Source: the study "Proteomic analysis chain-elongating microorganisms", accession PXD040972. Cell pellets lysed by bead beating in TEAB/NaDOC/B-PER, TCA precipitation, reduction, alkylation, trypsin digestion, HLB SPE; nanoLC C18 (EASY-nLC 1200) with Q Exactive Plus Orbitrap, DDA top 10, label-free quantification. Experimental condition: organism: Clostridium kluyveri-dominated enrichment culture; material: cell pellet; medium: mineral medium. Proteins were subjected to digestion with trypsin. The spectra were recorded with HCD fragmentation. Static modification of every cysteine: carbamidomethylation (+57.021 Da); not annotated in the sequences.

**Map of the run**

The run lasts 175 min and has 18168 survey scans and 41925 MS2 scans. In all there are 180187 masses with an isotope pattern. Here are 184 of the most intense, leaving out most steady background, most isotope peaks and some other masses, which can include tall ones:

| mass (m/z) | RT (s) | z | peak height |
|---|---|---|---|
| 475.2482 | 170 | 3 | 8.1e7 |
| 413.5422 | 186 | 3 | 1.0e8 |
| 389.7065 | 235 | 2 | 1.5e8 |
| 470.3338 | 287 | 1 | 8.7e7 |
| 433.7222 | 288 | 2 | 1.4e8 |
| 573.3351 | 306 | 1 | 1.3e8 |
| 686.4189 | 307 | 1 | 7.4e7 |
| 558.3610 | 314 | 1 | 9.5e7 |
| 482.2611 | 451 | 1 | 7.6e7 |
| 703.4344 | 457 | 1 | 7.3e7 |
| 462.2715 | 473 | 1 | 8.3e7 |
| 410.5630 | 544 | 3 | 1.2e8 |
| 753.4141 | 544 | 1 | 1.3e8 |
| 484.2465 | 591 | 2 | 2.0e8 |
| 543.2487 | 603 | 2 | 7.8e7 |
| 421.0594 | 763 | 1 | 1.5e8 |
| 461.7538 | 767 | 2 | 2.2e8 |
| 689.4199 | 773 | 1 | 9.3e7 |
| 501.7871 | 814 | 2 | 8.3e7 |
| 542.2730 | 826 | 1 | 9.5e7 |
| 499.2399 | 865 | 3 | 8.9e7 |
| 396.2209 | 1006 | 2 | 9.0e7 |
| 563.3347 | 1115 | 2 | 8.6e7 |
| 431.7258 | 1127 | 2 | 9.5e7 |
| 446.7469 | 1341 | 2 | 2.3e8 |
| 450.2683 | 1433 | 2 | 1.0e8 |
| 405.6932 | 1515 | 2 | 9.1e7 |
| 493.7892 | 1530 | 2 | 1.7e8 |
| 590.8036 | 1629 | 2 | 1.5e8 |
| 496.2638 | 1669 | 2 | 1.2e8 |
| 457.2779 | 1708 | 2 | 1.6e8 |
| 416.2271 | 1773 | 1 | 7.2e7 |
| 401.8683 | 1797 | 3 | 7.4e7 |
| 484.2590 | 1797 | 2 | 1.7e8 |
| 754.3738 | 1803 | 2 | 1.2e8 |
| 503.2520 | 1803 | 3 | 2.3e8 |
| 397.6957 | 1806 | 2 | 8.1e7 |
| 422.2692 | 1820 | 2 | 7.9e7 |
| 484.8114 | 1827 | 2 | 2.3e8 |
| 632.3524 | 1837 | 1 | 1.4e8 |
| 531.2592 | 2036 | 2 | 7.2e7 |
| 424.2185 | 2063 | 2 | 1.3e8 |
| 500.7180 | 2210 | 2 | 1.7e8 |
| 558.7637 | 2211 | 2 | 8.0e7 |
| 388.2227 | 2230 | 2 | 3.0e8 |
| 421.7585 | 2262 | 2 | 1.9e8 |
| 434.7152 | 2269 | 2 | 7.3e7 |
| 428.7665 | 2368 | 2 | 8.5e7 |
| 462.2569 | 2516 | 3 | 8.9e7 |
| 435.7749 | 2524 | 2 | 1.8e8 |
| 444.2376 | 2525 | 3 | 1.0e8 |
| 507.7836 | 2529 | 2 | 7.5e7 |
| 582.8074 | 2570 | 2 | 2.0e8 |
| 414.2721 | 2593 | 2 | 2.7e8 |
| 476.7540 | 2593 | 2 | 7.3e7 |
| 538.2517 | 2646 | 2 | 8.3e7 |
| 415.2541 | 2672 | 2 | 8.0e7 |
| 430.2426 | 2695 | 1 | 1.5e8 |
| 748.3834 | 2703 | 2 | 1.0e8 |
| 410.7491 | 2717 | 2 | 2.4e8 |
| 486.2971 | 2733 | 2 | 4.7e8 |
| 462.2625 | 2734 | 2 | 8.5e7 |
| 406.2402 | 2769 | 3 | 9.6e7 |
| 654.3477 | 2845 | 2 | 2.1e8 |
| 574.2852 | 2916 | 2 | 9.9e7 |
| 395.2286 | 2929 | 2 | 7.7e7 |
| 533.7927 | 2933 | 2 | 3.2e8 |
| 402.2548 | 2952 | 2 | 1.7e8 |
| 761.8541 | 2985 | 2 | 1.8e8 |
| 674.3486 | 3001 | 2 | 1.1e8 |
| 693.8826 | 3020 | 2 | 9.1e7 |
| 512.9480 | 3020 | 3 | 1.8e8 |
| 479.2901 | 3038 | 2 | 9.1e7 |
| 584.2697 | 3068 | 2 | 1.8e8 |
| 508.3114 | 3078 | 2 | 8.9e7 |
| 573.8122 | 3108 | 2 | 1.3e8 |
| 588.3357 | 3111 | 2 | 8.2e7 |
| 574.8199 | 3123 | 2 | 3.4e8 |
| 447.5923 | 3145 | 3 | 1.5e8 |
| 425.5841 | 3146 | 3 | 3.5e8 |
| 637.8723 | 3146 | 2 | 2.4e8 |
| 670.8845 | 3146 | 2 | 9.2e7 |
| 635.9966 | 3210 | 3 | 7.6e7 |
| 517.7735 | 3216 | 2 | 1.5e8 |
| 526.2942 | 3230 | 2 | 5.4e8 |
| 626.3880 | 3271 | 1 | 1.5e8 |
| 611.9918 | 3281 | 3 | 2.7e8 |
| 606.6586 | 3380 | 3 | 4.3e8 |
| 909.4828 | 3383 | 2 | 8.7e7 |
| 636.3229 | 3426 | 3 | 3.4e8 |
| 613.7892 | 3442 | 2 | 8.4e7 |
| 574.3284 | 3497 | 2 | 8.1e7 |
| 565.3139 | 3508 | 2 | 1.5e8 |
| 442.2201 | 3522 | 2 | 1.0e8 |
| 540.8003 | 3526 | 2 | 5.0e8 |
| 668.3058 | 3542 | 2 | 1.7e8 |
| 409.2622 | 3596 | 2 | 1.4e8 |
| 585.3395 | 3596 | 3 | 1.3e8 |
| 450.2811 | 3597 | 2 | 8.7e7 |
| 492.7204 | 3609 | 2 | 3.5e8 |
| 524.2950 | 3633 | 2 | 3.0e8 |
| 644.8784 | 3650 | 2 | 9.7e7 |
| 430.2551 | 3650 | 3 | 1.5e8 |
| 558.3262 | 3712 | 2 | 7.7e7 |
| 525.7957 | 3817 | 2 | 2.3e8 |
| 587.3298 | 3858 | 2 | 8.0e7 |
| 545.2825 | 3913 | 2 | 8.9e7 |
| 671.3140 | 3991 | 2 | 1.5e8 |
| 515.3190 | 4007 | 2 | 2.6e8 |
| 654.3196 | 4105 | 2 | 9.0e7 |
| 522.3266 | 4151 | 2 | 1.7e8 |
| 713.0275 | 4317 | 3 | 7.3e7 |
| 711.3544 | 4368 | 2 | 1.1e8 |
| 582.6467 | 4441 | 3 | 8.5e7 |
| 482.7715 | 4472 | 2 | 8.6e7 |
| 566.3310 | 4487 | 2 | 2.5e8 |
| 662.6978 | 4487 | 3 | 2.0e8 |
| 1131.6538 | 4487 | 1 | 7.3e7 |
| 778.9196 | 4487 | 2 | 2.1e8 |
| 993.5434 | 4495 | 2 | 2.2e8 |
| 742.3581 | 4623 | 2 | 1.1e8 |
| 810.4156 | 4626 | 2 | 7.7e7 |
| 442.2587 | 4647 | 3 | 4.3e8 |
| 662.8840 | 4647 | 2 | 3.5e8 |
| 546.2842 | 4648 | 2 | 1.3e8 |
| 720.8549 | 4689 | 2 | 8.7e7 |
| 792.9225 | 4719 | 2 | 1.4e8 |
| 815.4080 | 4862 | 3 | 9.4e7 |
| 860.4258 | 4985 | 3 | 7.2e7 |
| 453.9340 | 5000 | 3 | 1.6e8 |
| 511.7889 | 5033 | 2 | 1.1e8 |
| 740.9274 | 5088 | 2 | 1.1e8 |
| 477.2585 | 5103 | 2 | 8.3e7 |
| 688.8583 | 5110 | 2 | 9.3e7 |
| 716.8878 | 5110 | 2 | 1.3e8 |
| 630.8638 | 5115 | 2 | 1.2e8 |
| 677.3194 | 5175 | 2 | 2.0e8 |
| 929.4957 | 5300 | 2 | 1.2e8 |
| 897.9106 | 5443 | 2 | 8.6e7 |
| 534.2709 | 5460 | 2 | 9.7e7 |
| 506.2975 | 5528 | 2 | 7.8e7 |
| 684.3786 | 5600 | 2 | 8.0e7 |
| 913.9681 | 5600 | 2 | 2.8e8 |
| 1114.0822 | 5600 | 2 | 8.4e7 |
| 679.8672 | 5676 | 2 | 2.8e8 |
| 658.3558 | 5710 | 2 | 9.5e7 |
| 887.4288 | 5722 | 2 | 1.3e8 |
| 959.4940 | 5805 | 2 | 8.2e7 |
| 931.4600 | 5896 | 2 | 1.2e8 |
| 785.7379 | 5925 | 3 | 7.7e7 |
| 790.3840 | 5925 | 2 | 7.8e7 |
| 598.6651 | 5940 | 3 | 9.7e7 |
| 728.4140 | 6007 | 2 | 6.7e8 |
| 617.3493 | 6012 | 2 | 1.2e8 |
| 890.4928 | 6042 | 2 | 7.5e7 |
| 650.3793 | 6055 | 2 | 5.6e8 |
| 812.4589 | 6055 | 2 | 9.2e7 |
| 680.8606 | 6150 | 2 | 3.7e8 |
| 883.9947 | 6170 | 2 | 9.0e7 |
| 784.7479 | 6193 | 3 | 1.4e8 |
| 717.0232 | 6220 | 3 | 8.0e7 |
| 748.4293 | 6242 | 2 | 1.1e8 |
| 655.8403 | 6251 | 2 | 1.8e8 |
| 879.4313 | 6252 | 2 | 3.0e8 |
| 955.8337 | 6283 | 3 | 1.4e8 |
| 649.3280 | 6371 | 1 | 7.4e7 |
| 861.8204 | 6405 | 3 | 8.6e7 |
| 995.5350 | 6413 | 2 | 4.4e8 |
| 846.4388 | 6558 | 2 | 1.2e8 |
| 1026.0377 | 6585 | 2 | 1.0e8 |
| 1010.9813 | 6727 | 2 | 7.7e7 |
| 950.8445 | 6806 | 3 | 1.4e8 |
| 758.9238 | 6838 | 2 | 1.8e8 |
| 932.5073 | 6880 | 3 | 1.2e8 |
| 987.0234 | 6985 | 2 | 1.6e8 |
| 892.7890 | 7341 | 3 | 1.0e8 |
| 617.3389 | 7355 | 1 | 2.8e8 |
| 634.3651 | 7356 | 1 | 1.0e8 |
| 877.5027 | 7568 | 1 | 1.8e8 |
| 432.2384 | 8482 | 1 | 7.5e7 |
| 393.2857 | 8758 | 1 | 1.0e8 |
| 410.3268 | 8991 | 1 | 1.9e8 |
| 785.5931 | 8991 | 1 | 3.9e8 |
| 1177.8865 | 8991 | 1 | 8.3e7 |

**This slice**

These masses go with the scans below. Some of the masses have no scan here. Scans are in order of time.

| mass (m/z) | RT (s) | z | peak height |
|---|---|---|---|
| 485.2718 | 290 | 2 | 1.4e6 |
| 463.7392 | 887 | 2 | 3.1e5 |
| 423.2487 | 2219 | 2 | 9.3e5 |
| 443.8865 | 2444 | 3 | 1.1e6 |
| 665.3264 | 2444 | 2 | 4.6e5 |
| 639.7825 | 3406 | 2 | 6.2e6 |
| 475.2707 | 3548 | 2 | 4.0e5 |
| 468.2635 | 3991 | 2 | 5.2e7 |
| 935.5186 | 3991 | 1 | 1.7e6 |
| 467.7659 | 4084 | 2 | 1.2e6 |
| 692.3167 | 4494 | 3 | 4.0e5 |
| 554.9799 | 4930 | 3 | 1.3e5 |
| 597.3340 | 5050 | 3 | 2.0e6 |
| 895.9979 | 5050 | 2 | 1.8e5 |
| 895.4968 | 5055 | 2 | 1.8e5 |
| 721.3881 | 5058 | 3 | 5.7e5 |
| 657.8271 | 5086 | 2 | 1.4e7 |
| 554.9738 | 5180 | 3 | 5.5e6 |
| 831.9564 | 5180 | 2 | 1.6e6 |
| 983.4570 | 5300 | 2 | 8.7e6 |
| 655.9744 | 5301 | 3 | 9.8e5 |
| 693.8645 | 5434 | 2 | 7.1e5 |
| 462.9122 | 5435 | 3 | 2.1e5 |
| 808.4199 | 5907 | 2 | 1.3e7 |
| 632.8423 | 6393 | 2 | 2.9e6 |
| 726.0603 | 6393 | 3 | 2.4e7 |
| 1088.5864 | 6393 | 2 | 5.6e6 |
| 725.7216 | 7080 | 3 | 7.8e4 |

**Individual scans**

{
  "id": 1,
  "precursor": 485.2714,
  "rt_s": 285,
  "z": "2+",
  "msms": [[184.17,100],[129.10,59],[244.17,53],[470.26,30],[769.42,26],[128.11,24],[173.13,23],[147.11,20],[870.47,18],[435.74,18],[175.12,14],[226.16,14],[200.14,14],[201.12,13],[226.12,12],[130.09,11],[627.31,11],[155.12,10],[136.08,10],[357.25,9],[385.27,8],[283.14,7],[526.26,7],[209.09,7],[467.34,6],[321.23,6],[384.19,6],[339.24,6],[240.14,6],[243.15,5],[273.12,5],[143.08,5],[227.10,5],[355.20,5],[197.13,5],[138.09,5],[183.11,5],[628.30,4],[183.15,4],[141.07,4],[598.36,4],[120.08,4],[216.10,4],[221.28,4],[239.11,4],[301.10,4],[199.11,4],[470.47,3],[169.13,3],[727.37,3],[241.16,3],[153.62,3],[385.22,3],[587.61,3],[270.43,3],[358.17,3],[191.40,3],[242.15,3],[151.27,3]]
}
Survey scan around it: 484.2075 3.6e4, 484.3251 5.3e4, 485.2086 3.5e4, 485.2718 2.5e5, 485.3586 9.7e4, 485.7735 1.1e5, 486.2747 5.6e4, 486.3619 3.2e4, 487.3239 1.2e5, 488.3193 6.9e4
Shortlist:
1. VTGNKPEPK	0.99
Labelled peaks: {"y_1-H2O": 129.10, "y_2": 244.17, "y_4": 470.26, "y_7": 769.42, "a_2": 173.13, "y_1": 147.11, "y_8": 870.47, "y_8²⁺": 435.74, "y_2-H2O": 226.16, "b_2": 201.12, "y_1-NH3": 130.09, "b_3-H2O": 240.14, "internal-TGN": 273.12, "y_3-H2O": 355.20, "b_2-H2O": 183.11, "y_5": 598.36, "y_7²⁺": 385.22}

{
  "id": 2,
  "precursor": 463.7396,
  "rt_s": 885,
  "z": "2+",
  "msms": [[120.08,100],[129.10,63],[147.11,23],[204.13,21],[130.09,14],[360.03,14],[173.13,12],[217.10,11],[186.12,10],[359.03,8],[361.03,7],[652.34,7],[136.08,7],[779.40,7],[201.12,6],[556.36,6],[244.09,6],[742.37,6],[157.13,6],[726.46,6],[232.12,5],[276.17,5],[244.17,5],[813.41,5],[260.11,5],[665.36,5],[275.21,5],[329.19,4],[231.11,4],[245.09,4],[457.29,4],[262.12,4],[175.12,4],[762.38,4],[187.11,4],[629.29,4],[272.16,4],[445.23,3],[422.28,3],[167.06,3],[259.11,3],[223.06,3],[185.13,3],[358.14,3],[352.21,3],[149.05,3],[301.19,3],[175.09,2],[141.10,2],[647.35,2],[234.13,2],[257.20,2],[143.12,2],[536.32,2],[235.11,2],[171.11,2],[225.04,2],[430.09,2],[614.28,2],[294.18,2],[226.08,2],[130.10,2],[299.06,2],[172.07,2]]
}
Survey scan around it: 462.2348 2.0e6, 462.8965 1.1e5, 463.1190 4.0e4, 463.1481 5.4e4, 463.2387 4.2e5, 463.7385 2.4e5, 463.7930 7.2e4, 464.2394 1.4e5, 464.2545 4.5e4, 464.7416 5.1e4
Shortlist:
1. FNENFKK	0.99
Labelled peaks: {"imm(F)": 120.08, "y_1-H2O": 129.10, "y_1": 147.11, "y_1-NH3": 130.09, "y_6": 779.40, "y_5": 665.36, "y_2": 275.21, "b_2-NH3": 245.09, "b_2": 262.12, "y_6-NH3": 762.38, "y_3": 422.28, "internal-NEN": 358.14, "y_5-H2O": 647.35, "a_2": 234.13, "y_2-H2O": 257.20, "y_4": 536.32}

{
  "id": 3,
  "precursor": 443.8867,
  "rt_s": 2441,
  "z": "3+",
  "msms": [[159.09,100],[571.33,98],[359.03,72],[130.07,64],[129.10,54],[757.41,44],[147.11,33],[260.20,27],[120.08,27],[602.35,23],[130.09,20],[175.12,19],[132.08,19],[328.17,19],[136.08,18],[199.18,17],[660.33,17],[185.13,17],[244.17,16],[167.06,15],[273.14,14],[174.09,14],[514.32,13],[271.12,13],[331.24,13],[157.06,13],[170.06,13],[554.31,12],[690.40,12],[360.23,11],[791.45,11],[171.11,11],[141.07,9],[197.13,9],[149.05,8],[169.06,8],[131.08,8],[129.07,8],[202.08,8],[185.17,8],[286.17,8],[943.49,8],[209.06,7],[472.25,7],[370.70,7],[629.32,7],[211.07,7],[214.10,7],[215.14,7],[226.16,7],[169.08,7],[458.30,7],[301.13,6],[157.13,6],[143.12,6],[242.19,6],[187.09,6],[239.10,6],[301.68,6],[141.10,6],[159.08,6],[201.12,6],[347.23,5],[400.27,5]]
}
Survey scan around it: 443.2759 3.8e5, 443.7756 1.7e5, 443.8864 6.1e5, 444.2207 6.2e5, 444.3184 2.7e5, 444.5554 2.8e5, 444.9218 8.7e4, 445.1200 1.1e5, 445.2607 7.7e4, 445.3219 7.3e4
Shortlist:
1. NSANWWGNRPK	0.99
Labelled peaks: {"imm(W)": 159.09, "y_5": 571.33, "y_1-H2O": 129.10, "y_6": 757.41, "y_1": 147.11, "y_1-NH3": 130.09, "internal-GNR": 328.17, "y_2": 244.17, "a_2": 174.09, "y_4": 514.32, "y_5-NH3": 554.31, "b_2": 202.08, "y_5²⁺": 286.17, "y_7": 943.49, "y_7²⁺": 472.25, "y_6-NH3²⁺": 370.70, "y_2-H2O": 226.16, "y_3": 400.27}

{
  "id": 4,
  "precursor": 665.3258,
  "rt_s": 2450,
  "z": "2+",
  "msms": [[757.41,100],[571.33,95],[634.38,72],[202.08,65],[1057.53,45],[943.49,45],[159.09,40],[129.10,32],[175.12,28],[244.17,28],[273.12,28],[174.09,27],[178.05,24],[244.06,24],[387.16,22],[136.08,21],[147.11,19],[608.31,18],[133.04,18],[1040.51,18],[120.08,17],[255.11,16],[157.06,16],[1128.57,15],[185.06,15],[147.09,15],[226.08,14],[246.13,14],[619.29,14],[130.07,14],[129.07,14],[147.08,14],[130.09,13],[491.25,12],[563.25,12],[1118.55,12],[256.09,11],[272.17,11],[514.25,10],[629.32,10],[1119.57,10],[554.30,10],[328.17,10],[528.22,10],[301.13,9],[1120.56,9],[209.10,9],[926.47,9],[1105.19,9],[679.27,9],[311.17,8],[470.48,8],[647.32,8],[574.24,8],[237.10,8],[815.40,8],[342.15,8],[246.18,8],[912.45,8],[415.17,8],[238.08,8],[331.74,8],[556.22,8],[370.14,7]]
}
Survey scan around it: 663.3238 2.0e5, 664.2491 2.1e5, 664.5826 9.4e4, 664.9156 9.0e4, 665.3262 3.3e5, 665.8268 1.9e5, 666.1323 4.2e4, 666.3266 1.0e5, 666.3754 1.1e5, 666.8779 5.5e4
Same neutral mass as scan 3, in a different charge state and at about the same time. Recurring here: scan 3's b_2, y_1, y_2, y_5, y_6 and y_7.
Shortlist:
1. NSANWWGNRPK	0.99
Labelled peaks: {"y_6": 757.41, "y_5": 571.33, "b_2": 202.08, "y_8": 1057.53, "y_7": 943.49, "imm(W)": 159.09, "y_1-H2O": 129.10, "y_2": 244.17, "b_3": 273.12, "a_2": 174.09, "b_4": 387.16, "y_1": 147.11, "y_10²⁺": 608.31, "y_8-NH3": 1040.51, "b_3-H2O": 255.11, "y_9": 1128.57, "b_2-NH3": 185.06, "y_1-NH3": 130.09, "b_3-NH3": 256.09, "internal-WGNR": 514.25, "y_5-NH3": 554.30, "internal-GNR": 328.17, "internal-NW": 301.13, "y_7-NH3": 926.47, "b_5-NH3": 556.22, "b_4-NH3": 370.14}

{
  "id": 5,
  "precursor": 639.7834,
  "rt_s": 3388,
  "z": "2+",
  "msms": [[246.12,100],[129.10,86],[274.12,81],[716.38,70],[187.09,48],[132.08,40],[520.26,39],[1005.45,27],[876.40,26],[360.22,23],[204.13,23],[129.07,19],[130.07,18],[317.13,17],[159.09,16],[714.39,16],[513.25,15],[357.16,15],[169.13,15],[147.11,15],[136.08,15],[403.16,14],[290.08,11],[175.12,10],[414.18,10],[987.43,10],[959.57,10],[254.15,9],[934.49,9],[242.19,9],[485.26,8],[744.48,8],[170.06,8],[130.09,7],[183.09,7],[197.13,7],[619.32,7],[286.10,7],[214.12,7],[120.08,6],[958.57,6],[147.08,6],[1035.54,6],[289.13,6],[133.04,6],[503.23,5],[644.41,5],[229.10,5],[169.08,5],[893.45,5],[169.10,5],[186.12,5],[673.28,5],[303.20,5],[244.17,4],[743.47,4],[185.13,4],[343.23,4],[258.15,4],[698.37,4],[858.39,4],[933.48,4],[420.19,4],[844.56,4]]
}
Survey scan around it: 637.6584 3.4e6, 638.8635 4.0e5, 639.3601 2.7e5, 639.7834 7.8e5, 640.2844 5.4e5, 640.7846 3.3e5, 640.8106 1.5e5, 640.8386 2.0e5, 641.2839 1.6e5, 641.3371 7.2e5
Shortlist:
1. SWECPVCGVGK	0.99
Labelled peaks: {"a_2": 246.12, "y_1-H2O": 129.10, "b_2": 274.12, "y_7": 716.38, "y_5": 520.26, "y_9": 1005.45, "y_8": 876.40, "y_4": 360.22, "y_2": 204.13, "internal-VCG": 317.13, "imm(W)": 159.09, "internal-PVCGV": 513.25, "internal-CPV": 357.16, "internal-PV-CO": 169.13, "y_1": 147.11, "b_3": 403.16, "internal-EC": 290.08, "internal-PVCG": 414.18, "y_9-H2O": 987.43, "y_1-NH3": 130.09, "internal-PV": 197.13, "y_6": 619.32, "internal-GVG": 214.12, "imm(C(cam))": 133.04, "y_9²⁺": 503.23, "y_2-H2O": 186.12, "y_3": 303.20}

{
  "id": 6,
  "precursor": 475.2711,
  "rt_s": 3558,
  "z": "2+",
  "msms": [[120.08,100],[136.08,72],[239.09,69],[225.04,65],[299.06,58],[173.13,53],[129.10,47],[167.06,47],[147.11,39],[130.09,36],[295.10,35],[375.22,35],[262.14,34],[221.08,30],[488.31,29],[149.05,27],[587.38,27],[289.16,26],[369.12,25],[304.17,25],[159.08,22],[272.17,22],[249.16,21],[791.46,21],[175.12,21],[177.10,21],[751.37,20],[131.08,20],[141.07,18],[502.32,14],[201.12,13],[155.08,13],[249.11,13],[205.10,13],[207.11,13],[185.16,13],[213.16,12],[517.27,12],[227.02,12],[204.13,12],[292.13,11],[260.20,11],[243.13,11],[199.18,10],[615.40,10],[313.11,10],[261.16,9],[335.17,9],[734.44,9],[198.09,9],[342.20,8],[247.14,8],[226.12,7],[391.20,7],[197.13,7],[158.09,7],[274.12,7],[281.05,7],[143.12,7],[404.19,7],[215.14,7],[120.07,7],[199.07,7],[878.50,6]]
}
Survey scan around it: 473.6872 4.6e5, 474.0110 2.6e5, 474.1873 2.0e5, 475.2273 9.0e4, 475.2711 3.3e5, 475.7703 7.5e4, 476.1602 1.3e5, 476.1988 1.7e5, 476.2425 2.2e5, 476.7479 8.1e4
Shortlist:
1. ASGFVILDK	0.99
Labelled peaks: {"imm(F)": 120.08, "y_1-H2O": 129.10, "y_1": 147.11, "y_1-NH3": 130.09, "y_3": 375.22, "y_2": 262.14, "y_4": 488.31, "y_5": 587.38, "internal-GFV": 304.17, "b_2": 159.08, "y_7": 791.46, "a_2": 131.08, "b_2-H2O": 141.07, "internal-SGF": 292.13, "y_6": 734.44, "b_3-H2O": 198.09, "internal-ILD": 342.20, "internal-SGFV": 391.20, "internal-SGF-H2O": 274.12, "y_8": 878.50}

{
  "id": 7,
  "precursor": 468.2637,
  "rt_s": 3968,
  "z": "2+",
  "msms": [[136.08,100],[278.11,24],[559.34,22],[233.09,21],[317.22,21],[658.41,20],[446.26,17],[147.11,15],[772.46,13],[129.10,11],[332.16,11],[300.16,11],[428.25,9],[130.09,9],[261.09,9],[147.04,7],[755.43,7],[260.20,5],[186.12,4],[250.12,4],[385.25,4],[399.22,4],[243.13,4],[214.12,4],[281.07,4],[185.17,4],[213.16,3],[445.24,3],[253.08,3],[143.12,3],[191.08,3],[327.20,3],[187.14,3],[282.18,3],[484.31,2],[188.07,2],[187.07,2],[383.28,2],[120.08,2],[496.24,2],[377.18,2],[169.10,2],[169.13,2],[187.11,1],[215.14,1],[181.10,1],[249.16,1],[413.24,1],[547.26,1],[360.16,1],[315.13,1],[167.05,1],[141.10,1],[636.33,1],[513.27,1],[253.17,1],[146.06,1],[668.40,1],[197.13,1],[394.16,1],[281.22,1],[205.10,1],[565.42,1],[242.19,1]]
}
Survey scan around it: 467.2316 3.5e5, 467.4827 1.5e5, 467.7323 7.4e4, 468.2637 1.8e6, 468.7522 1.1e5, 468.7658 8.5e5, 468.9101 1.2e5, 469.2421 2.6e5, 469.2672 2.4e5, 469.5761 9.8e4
Shortlist:
1. YNVLEGLK	0.99
Labelled peaks: {"imm(Y)": 136.08, "b_2": 278.11, "y_5": 559.34, "y_3": 317.22, "y_6": 658.41, "y_4": 446.26, "y_1": 147.11, "y_7": 772.46, "y_1-H2O": 129.10, "internal-LEG": 300.16, "y_4-H2O": 428.25, "y_1-NH3": 130.09, "b_2-NH3": 261.09, "y_7-NH3": 755.43, "y_2": 260.20, "internal-NV-CO": 186.12, "a_2": 250.12, "internal-VLEG": 399.22, "internal-LE": 243.13, "internal-NV": 214.12, "internal-VL-CO": 185.17, "internal-VL": 213.16, "internal-NVL": 327.20, "internal-EG": 187.07, "b_3": 377.18, "internal-LE-CO": 215.14, "internal-LEGL": 413.24, "b_3-NH3": 360.16, "y_2-H2O": 242.19}

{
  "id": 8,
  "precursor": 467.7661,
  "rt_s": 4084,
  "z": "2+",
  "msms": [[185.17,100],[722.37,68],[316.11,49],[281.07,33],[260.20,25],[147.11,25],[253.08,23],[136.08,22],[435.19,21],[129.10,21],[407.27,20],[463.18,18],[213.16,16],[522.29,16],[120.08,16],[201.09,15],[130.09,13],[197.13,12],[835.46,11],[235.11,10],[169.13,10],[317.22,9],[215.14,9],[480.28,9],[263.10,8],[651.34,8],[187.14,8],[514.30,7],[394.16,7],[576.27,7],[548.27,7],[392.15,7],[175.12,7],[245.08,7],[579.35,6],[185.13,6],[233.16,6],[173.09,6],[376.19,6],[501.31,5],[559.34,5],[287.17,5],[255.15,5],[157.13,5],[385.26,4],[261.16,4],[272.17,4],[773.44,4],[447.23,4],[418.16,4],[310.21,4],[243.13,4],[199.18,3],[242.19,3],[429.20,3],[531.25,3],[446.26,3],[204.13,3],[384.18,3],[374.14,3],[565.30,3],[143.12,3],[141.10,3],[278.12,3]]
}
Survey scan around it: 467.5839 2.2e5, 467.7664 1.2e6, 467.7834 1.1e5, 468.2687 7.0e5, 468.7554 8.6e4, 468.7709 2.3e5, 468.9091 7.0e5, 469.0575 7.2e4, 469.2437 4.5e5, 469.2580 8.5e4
Shortlist:
1. VIAEDFLK	0.99
Labelled peaks: {"a_2": 185.17, "y_6": 722.37, "internal-AED": 316.11, "y_2": 260.20, "y_1": 147.11, "y_1-H2O": 129.10, "y_3": 407.27, "internal-AEDF": 463.18, "b_2": 213.16, "y_4": 522.29, "imm(F)": 120.08, "internal-AE": 201.09, "y_1-NH3": 130.09, "y_7": 835.46, "internal-DF-CO": 235.11, "internal-DF": 263.10, "y_5": 651.34, "internal-EDF": 392.15, "internal-ED": 245.08, "internal-IA": 185.13, "internal-FL-CO": 233.16, "internal-AE-CO": 173.09, "internal-DFL": 376.19, "internal-IA-CO": 157.13, "internal-FL": 261.16, "y_2-H2O": 242.19, "internal-IAED": 429.20, "internal-EDF-H2O": 374.14}

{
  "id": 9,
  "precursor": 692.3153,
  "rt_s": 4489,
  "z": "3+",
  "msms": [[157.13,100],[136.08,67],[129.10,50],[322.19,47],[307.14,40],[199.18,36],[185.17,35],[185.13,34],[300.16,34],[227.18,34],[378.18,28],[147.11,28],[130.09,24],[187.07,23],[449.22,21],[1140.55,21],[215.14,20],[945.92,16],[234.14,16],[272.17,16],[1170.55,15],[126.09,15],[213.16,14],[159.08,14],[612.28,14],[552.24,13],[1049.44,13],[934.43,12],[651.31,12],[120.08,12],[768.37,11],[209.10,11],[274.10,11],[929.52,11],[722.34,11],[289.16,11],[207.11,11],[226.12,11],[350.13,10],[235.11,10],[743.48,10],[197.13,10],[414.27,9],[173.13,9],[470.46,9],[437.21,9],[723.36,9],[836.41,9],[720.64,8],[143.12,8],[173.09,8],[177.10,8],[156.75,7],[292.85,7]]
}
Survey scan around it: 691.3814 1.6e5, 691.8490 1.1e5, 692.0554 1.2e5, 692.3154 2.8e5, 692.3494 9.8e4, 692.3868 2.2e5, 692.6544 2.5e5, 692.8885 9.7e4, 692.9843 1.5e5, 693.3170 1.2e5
Shortlist:
1. ALDAYVDRDVDETYAACK	0.90
Labelled peaks: {"a_2": 157.13, "imm(Y)": 136.08, "y_1-H2O": 129.10, "y_2": 307.14, "b_2": 185.13, "b_3": 300.16, "y_3": 378.18, "y_1": 147.11, "y_1-NH3": 130.09, "y_4": 449.22, "y_16²⁺": 945.92, "y_5": 612.28}

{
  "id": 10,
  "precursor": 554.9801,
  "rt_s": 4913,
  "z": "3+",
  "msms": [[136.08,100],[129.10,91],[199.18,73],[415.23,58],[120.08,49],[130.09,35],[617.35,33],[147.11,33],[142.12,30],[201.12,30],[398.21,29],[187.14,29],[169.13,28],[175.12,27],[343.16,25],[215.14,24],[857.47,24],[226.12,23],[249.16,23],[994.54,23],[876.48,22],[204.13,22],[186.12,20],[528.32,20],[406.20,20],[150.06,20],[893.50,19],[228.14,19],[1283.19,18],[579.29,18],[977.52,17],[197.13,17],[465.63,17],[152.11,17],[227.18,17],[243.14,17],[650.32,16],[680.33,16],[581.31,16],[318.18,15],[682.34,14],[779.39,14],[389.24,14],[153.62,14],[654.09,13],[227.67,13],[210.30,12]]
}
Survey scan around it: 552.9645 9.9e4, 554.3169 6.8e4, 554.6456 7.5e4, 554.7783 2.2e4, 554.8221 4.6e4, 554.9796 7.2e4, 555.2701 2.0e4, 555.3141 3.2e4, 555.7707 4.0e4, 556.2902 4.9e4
Shortlist:
1. IIDLNVHTVELPNGK selected as M+1	0.99
Labelled peaks: {"y_1-H2O": 129.10, "a_2": 199.18, "y_4": 415.23, "y_1-NH3": 130.09, "y_1": 147.11, "y_4-NH3": 398.21, "internal-DLN": 343.16, "y_8": 857.47, "y_9": 994.54, "y_2": 204.13, "y_2-H2O": 186.12, "y_5": 528.32, "y_9-NH3": 977.52, "b_2": 227.18, "y_3": 318.18}

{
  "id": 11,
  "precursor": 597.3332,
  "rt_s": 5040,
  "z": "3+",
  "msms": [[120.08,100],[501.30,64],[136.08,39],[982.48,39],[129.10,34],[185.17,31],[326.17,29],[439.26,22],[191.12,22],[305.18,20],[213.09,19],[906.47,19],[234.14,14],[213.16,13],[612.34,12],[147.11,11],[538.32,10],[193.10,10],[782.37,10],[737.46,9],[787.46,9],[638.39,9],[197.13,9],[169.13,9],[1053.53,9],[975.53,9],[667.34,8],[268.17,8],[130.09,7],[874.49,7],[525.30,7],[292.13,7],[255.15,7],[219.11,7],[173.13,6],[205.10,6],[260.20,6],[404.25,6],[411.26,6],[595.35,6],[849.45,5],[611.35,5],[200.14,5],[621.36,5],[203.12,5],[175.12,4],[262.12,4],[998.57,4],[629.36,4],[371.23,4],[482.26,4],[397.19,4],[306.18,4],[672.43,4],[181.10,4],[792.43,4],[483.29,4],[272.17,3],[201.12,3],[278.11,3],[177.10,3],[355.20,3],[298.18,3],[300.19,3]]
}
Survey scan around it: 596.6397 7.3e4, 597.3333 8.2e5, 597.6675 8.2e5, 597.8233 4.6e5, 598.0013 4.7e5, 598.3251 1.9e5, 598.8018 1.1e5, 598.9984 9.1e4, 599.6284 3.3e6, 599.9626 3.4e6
Shortlist:
1. AKPDIIVFGGYQPVASK	0.99
Labelled peaks: {"imm(F)": 120.08, "y_5": 501.30, "imm(Y)": 136.08, "y_1-H2O": 129.10, "internal-IV-CO": 185.17, "internal-PDI": 326.17, "internal-PDII": 439.26, "y_3": 305.18, "internal-PD": 213.09, "y_9": 906.47, "y_2": 234.14, "internal-IV": 213.16, "y_6-NH3": 612.34, "y_1": 147.11, "b_7": 737.46, "b_6": 638.39, "internal-PV": 197.13, "internal-PV-CO": 169.13, "y_10": 1053.53, "internal-PVA": 268.17, "y_1-NH3": 130.09, "b_5": 525.30, "internal-YQ": 292.13, "internal-FG": 205.10, "y_4": 404.25, "y_8": 849.45, "y_6-H2O": 611.35, "b_2": 200.14, "b_6-NH3": 621.36, "internal-FGG": 262.12, "b_10": 998.57, "y_6": 629.36, "y_6-H2O²⁺": 306.18, "y_7": 792.43, "y_5-H2O": 483.29, "internal-GGY": 278.11, "internal-FG-CO": 177.10, "internal-PVAS": 355.20}

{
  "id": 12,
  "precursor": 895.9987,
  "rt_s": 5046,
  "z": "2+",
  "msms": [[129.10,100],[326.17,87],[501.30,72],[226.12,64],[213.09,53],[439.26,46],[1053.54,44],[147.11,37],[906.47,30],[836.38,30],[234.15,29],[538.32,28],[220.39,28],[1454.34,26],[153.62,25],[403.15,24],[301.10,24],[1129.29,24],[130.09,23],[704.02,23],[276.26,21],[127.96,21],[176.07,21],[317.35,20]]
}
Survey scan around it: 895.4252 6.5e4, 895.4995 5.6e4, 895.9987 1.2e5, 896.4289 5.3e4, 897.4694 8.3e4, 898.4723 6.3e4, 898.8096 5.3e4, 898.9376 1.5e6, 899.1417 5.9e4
Shortlist:
1. AKPDIIVFGGYQPVASK selected as M+1	0.90
Labelled peaks: {"y_1-H2O": 129.10, "internal-PDI": 326.17, "y_5": 501.30, "internal-PDII": 439.26, "y_10": 1053.54, "y_1": 147.11, "y_9": 906.47, "y_2": 234.15, "internal-PDIIV": 538.32, "y_1-NH3": 130.09}

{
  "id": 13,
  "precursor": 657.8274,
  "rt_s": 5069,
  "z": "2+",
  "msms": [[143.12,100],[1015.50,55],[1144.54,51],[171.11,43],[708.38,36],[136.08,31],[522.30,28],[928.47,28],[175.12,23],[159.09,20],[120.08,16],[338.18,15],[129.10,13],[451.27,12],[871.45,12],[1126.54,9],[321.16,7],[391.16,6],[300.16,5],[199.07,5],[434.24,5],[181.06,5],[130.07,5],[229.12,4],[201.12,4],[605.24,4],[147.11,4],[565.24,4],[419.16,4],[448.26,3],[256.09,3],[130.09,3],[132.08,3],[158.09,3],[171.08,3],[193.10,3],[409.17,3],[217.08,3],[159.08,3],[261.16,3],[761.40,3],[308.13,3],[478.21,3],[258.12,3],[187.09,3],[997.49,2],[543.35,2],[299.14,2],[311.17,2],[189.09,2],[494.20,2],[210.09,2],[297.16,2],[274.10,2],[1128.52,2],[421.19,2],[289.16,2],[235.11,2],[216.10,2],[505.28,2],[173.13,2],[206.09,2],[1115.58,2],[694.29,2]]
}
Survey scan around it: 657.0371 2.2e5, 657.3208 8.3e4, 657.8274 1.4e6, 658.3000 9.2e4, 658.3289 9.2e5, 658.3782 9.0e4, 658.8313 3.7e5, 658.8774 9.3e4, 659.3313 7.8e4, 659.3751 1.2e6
Shortlist:
1. AVESGYWALYR	0.99
Labelled peaks: {"a_2": 143.12, "y_8": 1015.50, "y_9": 1144.54, "b_2": 171.11, "y_5": 708.38, "imm(Y)": 136.08, "y_4": 522.30, "y_7": 928.47, "y_1": 175.12, "imm(W)": 159.09, "y_2": 338.18, "y_3": 451.27, "y_6": 871.45, "y_9-H2O": 1126.54, "y_2-NH3": 321.16, "b_3": 300.16, "internal-ES-H2O": 199.07, "y_3-NH3": 434.24, "internal-VE": 229.12, "internal-VE-CO": 201.12, "internal-ESG-H2O": 256.09, "y_1-NH3": 158.09, "internal-ES": 217.08, "internal-SGY": 308.13, "internal-GYWA": 478.21, "internal-WA": 258.12, "y_8-H2O": 997.49, "internal-ES-CO": 189.09, "internal-SGYW": 494.20, "internal-ESG": 274.10, "internal-YWA": 421.19, "y_4-NH3": 505.28}

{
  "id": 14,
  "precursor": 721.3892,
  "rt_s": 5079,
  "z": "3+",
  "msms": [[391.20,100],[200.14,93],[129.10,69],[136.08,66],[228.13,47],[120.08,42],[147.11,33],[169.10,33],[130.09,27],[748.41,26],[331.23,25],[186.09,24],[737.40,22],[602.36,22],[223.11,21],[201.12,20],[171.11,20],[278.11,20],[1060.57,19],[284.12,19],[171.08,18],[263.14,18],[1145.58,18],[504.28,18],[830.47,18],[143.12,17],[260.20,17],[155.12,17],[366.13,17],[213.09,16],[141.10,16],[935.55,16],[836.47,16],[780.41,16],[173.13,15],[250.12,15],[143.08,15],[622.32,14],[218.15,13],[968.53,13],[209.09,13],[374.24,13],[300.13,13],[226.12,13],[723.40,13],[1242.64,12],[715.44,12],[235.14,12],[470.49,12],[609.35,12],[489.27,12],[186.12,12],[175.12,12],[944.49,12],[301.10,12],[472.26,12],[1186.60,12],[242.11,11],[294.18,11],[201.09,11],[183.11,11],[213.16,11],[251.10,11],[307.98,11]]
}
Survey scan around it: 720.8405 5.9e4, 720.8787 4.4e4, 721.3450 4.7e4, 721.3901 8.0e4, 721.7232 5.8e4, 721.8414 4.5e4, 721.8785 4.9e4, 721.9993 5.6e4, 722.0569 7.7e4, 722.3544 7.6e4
Shortlist:
1. NIYVIGGNASISQSIRN[Deamidated]NLK	0.60
2. NIYVIGGNASISQSIRNN[Deamidated]LK	0.25
These differ only in where the modification sits.
Labelled peaks (first sequence): {"b_3": 391.20, "a_2": 200.14, "y_1-H2O": 129.10, "imm(Y)": 136.08, "b_2": 228.13, "y_1": 147.11, "y_1-NH3": 130.09, "y_9": 1060.57, "y_2": 260.20, "y_15²⁺": 780.41, "y_3": 374.24, "y_13²⁺": 723.40, "y_4": 489.27, "b_4-H2O": 472.26}

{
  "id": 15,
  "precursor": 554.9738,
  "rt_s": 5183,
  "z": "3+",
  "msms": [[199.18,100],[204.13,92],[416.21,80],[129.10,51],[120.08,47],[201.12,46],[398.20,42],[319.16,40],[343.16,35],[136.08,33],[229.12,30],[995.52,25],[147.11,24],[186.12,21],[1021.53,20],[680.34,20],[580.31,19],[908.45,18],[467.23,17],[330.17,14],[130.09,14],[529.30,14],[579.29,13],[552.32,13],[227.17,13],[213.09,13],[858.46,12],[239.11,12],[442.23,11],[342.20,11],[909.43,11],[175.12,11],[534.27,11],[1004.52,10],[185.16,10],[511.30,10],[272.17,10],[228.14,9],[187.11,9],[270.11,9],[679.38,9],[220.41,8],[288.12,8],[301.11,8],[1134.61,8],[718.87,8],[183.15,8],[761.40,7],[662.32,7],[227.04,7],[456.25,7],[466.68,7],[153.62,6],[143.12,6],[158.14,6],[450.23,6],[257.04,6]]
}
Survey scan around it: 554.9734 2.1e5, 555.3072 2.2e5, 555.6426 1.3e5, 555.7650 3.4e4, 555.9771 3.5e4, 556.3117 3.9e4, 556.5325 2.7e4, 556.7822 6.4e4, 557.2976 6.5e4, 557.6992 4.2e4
Shortlist:
1. IIDLNVHTVELPN[Deamidated]GK	0.99
Labelled peaks: {"a_2": 199.18, "y_2": 204.13, "y_4": 416.21, "y_1-H2O": 129.10, "internal-TV": 201.12, "y_4-H2O": 398.20, "y_3": 319.16, "internal-DLN": 343.16, "internal-ID": 229.12, "y_9": 995.52, "y_1": 147.11, "y_2-H2O": 186.12, "internal-HTVE": 467.23, "internal-TVE": 330.17, "y_1-NH3": 130.09, "y_5": 529.30, "b_2": 227.17, "internal-PN[Deamidated]": 213.09, "y_8": 858.46, "internal-HT": 239.11, "internal-DLNV": 442.23, "b_3": 342.20, "internal-LN": 228.14, "y_2-NH3": 187.11, "internal-PN[Deamidated]G": 270.11, "b_10": 1134.61, "y_13²⁺": 718.87, "internal-IDLN": 456.25}

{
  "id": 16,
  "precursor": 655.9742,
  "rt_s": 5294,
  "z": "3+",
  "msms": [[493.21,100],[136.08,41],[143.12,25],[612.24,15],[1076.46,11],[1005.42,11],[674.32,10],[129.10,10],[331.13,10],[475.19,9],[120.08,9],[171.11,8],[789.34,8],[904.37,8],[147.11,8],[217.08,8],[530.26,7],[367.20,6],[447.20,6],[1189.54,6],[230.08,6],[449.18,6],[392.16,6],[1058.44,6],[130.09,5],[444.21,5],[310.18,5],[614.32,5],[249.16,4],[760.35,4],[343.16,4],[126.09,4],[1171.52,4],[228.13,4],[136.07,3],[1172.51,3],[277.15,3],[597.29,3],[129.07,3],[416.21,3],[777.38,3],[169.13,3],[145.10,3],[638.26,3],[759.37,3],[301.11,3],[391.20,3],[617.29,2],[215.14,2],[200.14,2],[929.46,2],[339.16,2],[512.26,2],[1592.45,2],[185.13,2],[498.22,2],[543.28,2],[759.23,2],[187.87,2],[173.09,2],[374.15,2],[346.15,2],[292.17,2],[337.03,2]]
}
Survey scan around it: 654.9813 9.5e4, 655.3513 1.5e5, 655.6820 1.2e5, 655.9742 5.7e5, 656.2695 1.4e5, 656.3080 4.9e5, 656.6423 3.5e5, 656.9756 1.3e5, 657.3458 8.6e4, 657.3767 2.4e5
Shortlist:
1. AVTDNLYIATDDGSYGYK	0.99
Labelled peaks: {"imm(Y)": 136.08, "a_2": 143.12, "y_10": 1076.46, "y_9": 1005.42, "y_6": 674.32, "y_1-H2O": 129.10, "internal-TDN": 331.13, "b_2": 171.11, "y_7": 789.34, "y_8": 904.37, "y_1": 147.11, "internal-TD": 217.08, "y_4": 530.26, "y_3": 367.20, "y_11": 1189.54, "internal-DN": 230.08, "y_10-H2O": 1058.44, "y_1-NH3": 130.09, "internal-TDNL": 444.21, "y_2": 310.18, "b_6": 614.32, "internal-LY-CO": 249.16, "b_7-NH3": 760.35, "internal-DNL": 343.16, "y_11-H2O": 1171.52, "internal-NL": 228.13, "y_11-NH3": 1172.51, "internal-LY": 277.15, "b_6-NH3": 597.29, "b_7": 777.38, "internal-AT-CO": 145.10, "b_7-H2O": 759.37, "internal-NLY": 391.20, "y_5": 617.29, "internal-NL-CO": 200.14, "internal-IA": 185.13, "internal-AT": 173.09, "y_2-H2O": 292.17}

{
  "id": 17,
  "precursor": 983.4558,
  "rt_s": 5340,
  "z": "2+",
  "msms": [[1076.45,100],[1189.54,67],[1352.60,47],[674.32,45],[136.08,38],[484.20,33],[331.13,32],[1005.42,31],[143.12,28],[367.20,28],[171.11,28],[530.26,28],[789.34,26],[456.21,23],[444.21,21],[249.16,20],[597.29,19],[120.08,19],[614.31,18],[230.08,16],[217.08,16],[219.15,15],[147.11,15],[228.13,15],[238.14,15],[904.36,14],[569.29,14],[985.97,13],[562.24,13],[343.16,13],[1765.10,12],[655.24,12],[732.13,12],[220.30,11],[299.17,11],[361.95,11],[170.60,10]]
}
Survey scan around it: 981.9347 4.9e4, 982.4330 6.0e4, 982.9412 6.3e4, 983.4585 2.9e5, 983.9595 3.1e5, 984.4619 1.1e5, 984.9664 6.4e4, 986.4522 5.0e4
Same neutral mass as scan 16, in a different charge state. Shared peaks include that scan's y_3, y_4, y_6, y_7, y_8, y_9, y_10 and y_11.
Shortlist:
1. AVTDNLYIATDDGSYGYK	0.99
Labelled peaks: {"y_10": 1076.45, "y_11": 1189.54, "y_12": 1352.60, "y_6": 674.32, "imm(Y)": 136.08, "b_5-NH3": 484.20, "internal-TDN": 331.13, "y_9": 1005.42, "a_2": 143.12, "y_3": 367.20, "b_2": 171.11, "y_4": 530.26, "y_7": 789.34, "internal-TDNL": 444.21, "b_6-NH3": 597.29, "b_6": 614.31, "internal-DN": 230.08, "internal-TD": 217.08, "y_1": 147.11, "internal-NL": 228.13, "y_8": 904.36}

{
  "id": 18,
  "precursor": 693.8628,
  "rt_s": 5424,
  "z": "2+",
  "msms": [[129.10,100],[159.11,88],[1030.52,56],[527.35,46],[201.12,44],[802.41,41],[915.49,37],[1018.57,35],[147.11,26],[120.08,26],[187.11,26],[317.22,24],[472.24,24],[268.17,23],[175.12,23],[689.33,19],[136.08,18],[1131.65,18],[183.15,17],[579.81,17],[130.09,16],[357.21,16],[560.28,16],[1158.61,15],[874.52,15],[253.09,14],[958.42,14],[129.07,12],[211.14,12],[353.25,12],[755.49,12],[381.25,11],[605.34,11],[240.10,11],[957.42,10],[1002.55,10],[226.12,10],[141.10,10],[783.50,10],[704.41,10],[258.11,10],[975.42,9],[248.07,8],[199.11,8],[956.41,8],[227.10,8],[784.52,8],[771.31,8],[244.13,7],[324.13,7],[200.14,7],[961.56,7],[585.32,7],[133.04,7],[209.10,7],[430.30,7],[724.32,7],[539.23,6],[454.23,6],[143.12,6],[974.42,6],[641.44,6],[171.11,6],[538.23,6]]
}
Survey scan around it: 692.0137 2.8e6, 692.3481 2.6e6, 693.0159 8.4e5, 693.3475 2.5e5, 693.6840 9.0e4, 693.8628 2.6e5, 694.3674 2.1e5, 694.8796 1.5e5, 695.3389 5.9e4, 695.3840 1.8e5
Shortlist:
1. DIKDILENAAER	0.99
Labelled peaks: {"y_9": 1030.52, "a_2": 201.12, "y_7": 802.41, "y_8": 915.49, "b_4": 472.24, "y_1": 175.12, "y_6": 689.33, "y_10²⁺": 579.81, "b_3": 357.21, "y_5": 560.28, "y_10": 1158.61, "b_5": 585.32, "b_4-H2O": 454.23}

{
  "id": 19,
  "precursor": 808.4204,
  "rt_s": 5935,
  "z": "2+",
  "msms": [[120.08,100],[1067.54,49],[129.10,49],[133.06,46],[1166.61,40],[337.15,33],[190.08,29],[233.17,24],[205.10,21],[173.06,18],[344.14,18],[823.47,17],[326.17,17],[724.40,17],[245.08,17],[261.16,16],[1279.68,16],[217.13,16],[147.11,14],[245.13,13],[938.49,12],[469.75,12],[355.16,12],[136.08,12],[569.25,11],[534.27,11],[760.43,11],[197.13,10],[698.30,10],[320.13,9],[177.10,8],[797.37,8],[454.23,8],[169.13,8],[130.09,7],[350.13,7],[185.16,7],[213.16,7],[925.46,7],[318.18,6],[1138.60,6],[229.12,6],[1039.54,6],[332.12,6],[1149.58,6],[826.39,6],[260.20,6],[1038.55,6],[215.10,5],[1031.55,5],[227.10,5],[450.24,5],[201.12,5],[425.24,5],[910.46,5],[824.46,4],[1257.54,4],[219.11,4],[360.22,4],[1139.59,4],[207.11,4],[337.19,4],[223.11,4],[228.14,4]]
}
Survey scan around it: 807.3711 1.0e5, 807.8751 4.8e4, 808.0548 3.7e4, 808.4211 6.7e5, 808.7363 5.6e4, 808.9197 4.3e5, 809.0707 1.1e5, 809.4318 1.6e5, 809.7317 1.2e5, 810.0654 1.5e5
Shortlist:
1. AGIKPEQVDEVIFGN	0.99
Labelled peaks: {"imm(F)": 120.08, "b_10": 1067.54, "y_1": 133.06, "b_11": 1166.61, "y_3": 337.15, "y_2": 190.08, "internal-IF-CO": 233.17, "internal-FG": 205.10, "y_2-NH3": 173.06, "internal-VDE": 344.14, "b_8": 823.47, "b_7": 724.40, "internal-DE": 245.08, "internal-IF": 261.16, "b_12": 1279.68, "b_9": 938.49, "b_9²⁺": 469.75, "internal-PEQ": 355.16, "internal-PEQVD": 569.25, "b_10²⁺": 534.27, "internal-PEQVDE": 698.30, "y_3-NH3": 320.13, "internal-FG-CO": 177.10, "internal-PEQV": 454.23, "internal-VI-CO": 185.16, "internal-VI": 213.16, "internal-IFG": 318.18, "a_11": 1138.60, "internal-EV": 229.12, "a_10": 1039.54, "b_11-NH3": 1149.58, "internal-VD": 215.10, "internal-PE": 227.10, "y_4": 450.24, "internal-EV-CO": 201.12, "internal-QV": 228.14}

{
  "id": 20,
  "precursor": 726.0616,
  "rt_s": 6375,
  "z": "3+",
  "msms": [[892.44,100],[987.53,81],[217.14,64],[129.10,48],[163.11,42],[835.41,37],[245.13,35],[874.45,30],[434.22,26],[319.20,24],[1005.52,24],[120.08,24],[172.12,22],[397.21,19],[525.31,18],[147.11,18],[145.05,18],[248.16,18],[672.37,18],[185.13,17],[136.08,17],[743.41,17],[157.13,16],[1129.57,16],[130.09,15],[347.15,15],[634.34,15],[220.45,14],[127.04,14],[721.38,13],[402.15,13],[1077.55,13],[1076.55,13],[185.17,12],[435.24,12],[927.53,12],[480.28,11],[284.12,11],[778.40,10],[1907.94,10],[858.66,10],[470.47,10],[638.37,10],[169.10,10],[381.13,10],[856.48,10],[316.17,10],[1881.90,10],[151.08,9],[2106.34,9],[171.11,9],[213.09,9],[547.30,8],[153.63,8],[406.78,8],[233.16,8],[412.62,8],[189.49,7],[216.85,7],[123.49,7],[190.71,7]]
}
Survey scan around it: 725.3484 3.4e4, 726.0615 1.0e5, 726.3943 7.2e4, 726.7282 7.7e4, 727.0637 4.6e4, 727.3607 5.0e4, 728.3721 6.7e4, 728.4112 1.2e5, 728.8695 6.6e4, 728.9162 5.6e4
Shortlist:
1. MIAFKPDALIALGGGSSIDATK	0.99
Labelled peaks: {"y_10": 892.44, "b_9": 987.53, "a_2": 217.14, "y_1-H2O": 129.10, "y_9": 835.41, "b_2": 245.13, "b_8": 874.45, "y_4": 434.22, "y_3": 319.20, "y_11": 1005.52, "imm(F)": 120.08, "internal-PDAL": 397.21, "y_1": 147.11, "y_2": 248.16, "internal-IA": 185.13, "internal-IA-CO": 157.13, "y_1-NH3": 130.09, "y_6": 634.34, "y_7": 721.38, "y_12 isotope": 1077.55, "y_12": 1076.55, "internal-PDA": 284.12, "y_8": 778.40, "b_3": 316.17, "internal-LG": 171.11, "internal-PD": 213.09, "y_5": 547.30}

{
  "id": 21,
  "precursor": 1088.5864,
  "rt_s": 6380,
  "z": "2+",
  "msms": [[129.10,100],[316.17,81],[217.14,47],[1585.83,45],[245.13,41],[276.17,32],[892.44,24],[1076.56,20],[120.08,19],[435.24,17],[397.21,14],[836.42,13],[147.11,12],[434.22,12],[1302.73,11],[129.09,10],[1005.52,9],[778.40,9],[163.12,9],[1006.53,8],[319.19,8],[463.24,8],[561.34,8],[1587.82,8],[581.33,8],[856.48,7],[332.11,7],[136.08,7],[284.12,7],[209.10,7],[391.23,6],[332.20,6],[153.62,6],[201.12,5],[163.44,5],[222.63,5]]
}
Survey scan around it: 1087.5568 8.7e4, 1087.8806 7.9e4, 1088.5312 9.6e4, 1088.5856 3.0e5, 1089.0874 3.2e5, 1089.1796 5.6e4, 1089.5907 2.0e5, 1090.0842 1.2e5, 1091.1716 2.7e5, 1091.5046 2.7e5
Same neutral mass as scan 20, in a different charge state and at about the same time. The peaks in common include that scan's b_3, y_1, y_3, y_4, y_8, y_10, y_11 and y_12.
Shortlist:
1. MIAFKPDALIALGGGSSIDATK	0.99
Labelled peaks: {"y_1-H2O": 129.10, "b_3": 316.17, "a_2": 217.14, "y_17": 1585.83, "b_2": 245.13, "internal-FK": 276.17, "y_10": 892.44, "y_12": 1076.56, "imm(F)": 120.08, "a_4": 435.24, "internal-PDAL": 397.21, "y_1": 147.11, "y_4": 434.22, "y_14": 1302.73, "y_11": 1005.52, "y_8": 778.40, "b_21-H2O²⁺": 1006.53, "y_3": 319.19, "b_4": 463.24, "internal-PDALIA": 581.33, "internal-PDA": 284.12, "internal-IAF": 332.20, "internal-SI": 201.12}

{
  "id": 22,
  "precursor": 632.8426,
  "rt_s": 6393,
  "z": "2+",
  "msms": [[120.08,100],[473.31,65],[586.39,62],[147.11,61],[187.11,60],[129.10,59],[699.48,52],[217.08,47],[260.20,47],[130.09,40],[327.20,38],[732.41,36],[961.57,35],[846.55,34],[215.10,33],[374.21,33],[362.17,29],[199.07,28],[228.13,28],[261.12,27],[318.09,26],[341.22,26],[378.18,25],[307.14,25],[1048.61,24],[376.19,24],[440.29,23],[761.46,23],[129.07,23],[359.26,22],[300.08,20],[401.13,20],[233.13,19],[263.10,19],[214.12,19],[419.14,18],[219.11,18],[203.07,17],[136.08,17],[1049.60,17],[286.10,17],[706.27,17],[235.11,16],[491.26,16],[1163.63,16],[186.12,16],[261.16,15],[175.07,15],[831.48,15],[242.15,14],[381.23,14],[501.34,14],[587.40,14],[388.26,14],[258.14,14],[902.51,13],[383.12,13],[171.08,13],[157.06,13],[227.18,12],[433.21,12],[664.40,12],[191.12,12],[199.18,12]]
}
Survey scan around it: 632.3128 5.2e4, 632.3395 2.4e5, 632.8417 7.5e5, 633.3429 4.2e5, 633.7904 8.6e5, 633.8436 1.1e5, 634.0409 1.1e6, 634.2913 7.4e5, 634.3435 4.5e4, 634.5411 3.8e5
Shortlist:
1. TN[Deamidated]SDFLINVLK	0.99
Labelled peaks: {"imm(F)": 120.08, "y_4": 473.31, "y_5": 586.39, "y_1": 147.11, "y_1-H2O": 129.10, "y_6": 699.48, "b_2": 217.08, "y_2": 260.20, "y_1-NH3": 130.09, "internal-INV": 327.20, "y_8": 961.57, "y_7": 846.55, "b_2-H2O": 199.07, "internal-IN": 228.13, "internal-N[Deamidated]SD": 318.09, "internal-LIN": 341.22, "y_9": 1048.61, "internal-DFL": 376.19, "internal-LINV": 440.29, "y_3": 359.26, "internal-N[Deamidated]SD-H2O": 300.08, "b_4-H2O": 401.13, "internal-DF": 263.10, "internal-NV": 214.12, "b_4": 419.14, "internal-N[Deamidated]S": 203.07, "b_3-H2O": 286.10, "internal-DF-CO": 235.11, "y_10": 1163.63, "internal-NV-CO": 186.12, "internal-FL": 261.16, "internal-N[Deamidated]S-CO": 175.07, "internal-LI": 227.18, "internal-LI-CO": 199.18}

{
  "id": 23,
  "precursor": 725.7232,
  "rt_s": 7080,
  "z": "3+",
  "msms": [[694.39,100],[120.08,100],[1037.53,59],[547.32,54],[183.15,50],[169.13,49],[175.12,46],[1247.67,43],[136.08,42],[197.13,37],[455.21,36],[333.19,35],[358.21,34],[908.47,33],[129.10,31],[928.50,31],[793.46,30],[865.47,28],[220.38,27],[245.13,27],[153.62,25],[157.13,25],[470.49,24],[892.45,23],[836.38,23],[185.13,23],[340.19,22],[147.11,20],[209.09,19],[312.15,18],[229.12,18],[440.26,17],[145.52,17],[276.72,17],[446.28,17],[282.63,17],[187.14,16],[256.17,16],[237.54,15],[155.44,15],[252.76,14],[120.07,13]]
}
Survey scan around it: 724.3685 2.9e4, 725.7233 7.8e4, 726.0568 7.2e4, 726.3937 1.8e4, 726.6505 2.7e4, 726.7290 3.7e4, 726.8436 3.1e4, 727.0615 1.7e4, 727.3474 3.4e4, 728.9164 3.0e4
Shortlist:
1. PVDKPFLMPIEDVFTITGR	0.99
Labelled peaks: {"y_6": 694.39, "imm(F)": 120.08, "y_9": 1037.53, "y_5": 547.32, "a_2": 169.13, "y_1": 175.12, "y_11": 1247.67, "b_2": 197.13, "internal-PIED": 455.21, "y_3": 333.19, "internal-PFL": 358.21, "y_8": 908.47, "b_8": 928.50, "y_7": 793.46, "internal-PF": 245.13, "internal-PIE": 340.19, "b_3": 312.15, "b_4": 440.26, "y_4": 446.28}

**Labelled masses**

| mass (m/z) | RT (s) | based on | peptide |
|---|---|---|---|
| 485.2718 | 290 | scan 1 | VTGNKPEPK |
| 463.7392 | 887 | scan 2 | FNENFKK |
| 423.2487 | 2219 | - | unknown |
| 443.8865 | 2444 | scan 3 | NSANWWGNRPK |
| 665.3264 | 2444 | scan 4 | NSANWWGNRPK |
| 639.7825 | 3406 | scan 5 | SWECPVCGVGK |
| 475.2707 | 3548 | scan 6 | ASGFVILDK |
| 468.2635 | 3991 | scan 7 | YNVLEGLK |
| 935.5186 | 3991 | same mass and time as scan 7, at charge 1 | YNVLEGLK |
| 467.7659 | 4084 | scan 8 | VIAEDFLK |
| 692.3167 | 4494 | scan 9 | ALDAYVDRDVDETYAACK |
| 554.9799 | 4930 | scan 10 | IIDLNVHTVELPNGK selected as M+1 |
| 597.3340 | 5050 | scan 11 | AKPDIIVFGGYQPVASK |
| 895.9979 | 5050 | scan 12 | AKPDIIVFGGYQPVASK selected as M+1 |
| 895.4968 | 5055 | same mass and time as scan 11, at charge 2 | AKPDIIVFGGYQPVASK |
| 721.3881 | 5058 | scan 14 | NIYVIGGNASISQSIRN[Deamidated]NLK (site uncertain) |
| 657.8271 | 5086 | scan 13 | AVESGYWALYR |
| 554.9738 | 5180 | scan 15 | IIDLNVHTVELPN[Deamidated]GK |
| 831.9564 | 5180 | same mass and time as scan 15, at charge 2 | IIDLNVHTVELPN[Deamidated]GK |
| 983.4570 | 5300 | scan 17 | AVTDNLYIATDDGSYGYK |
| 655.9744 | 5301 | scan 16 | AVTDNLYIATDDGSYGYK |
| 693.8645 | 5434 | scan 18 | DIKDILENAAER |
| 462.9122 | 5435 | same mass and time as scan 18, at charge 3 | DIKDILENAAER |
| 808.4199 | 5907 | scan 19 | AGIKPEQVDEVIFGN |
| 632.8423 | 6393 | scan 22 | TN[Deamidated]SDFLINVLK |
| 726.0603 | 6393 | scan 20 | MIAFKPDALIALGGGSSIDATK |
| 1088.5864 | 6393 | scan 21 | MIAFKPDALIALGGGSSIDATK |
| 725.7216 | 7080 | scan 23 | PVDKPFLMPIEDVFTITGR |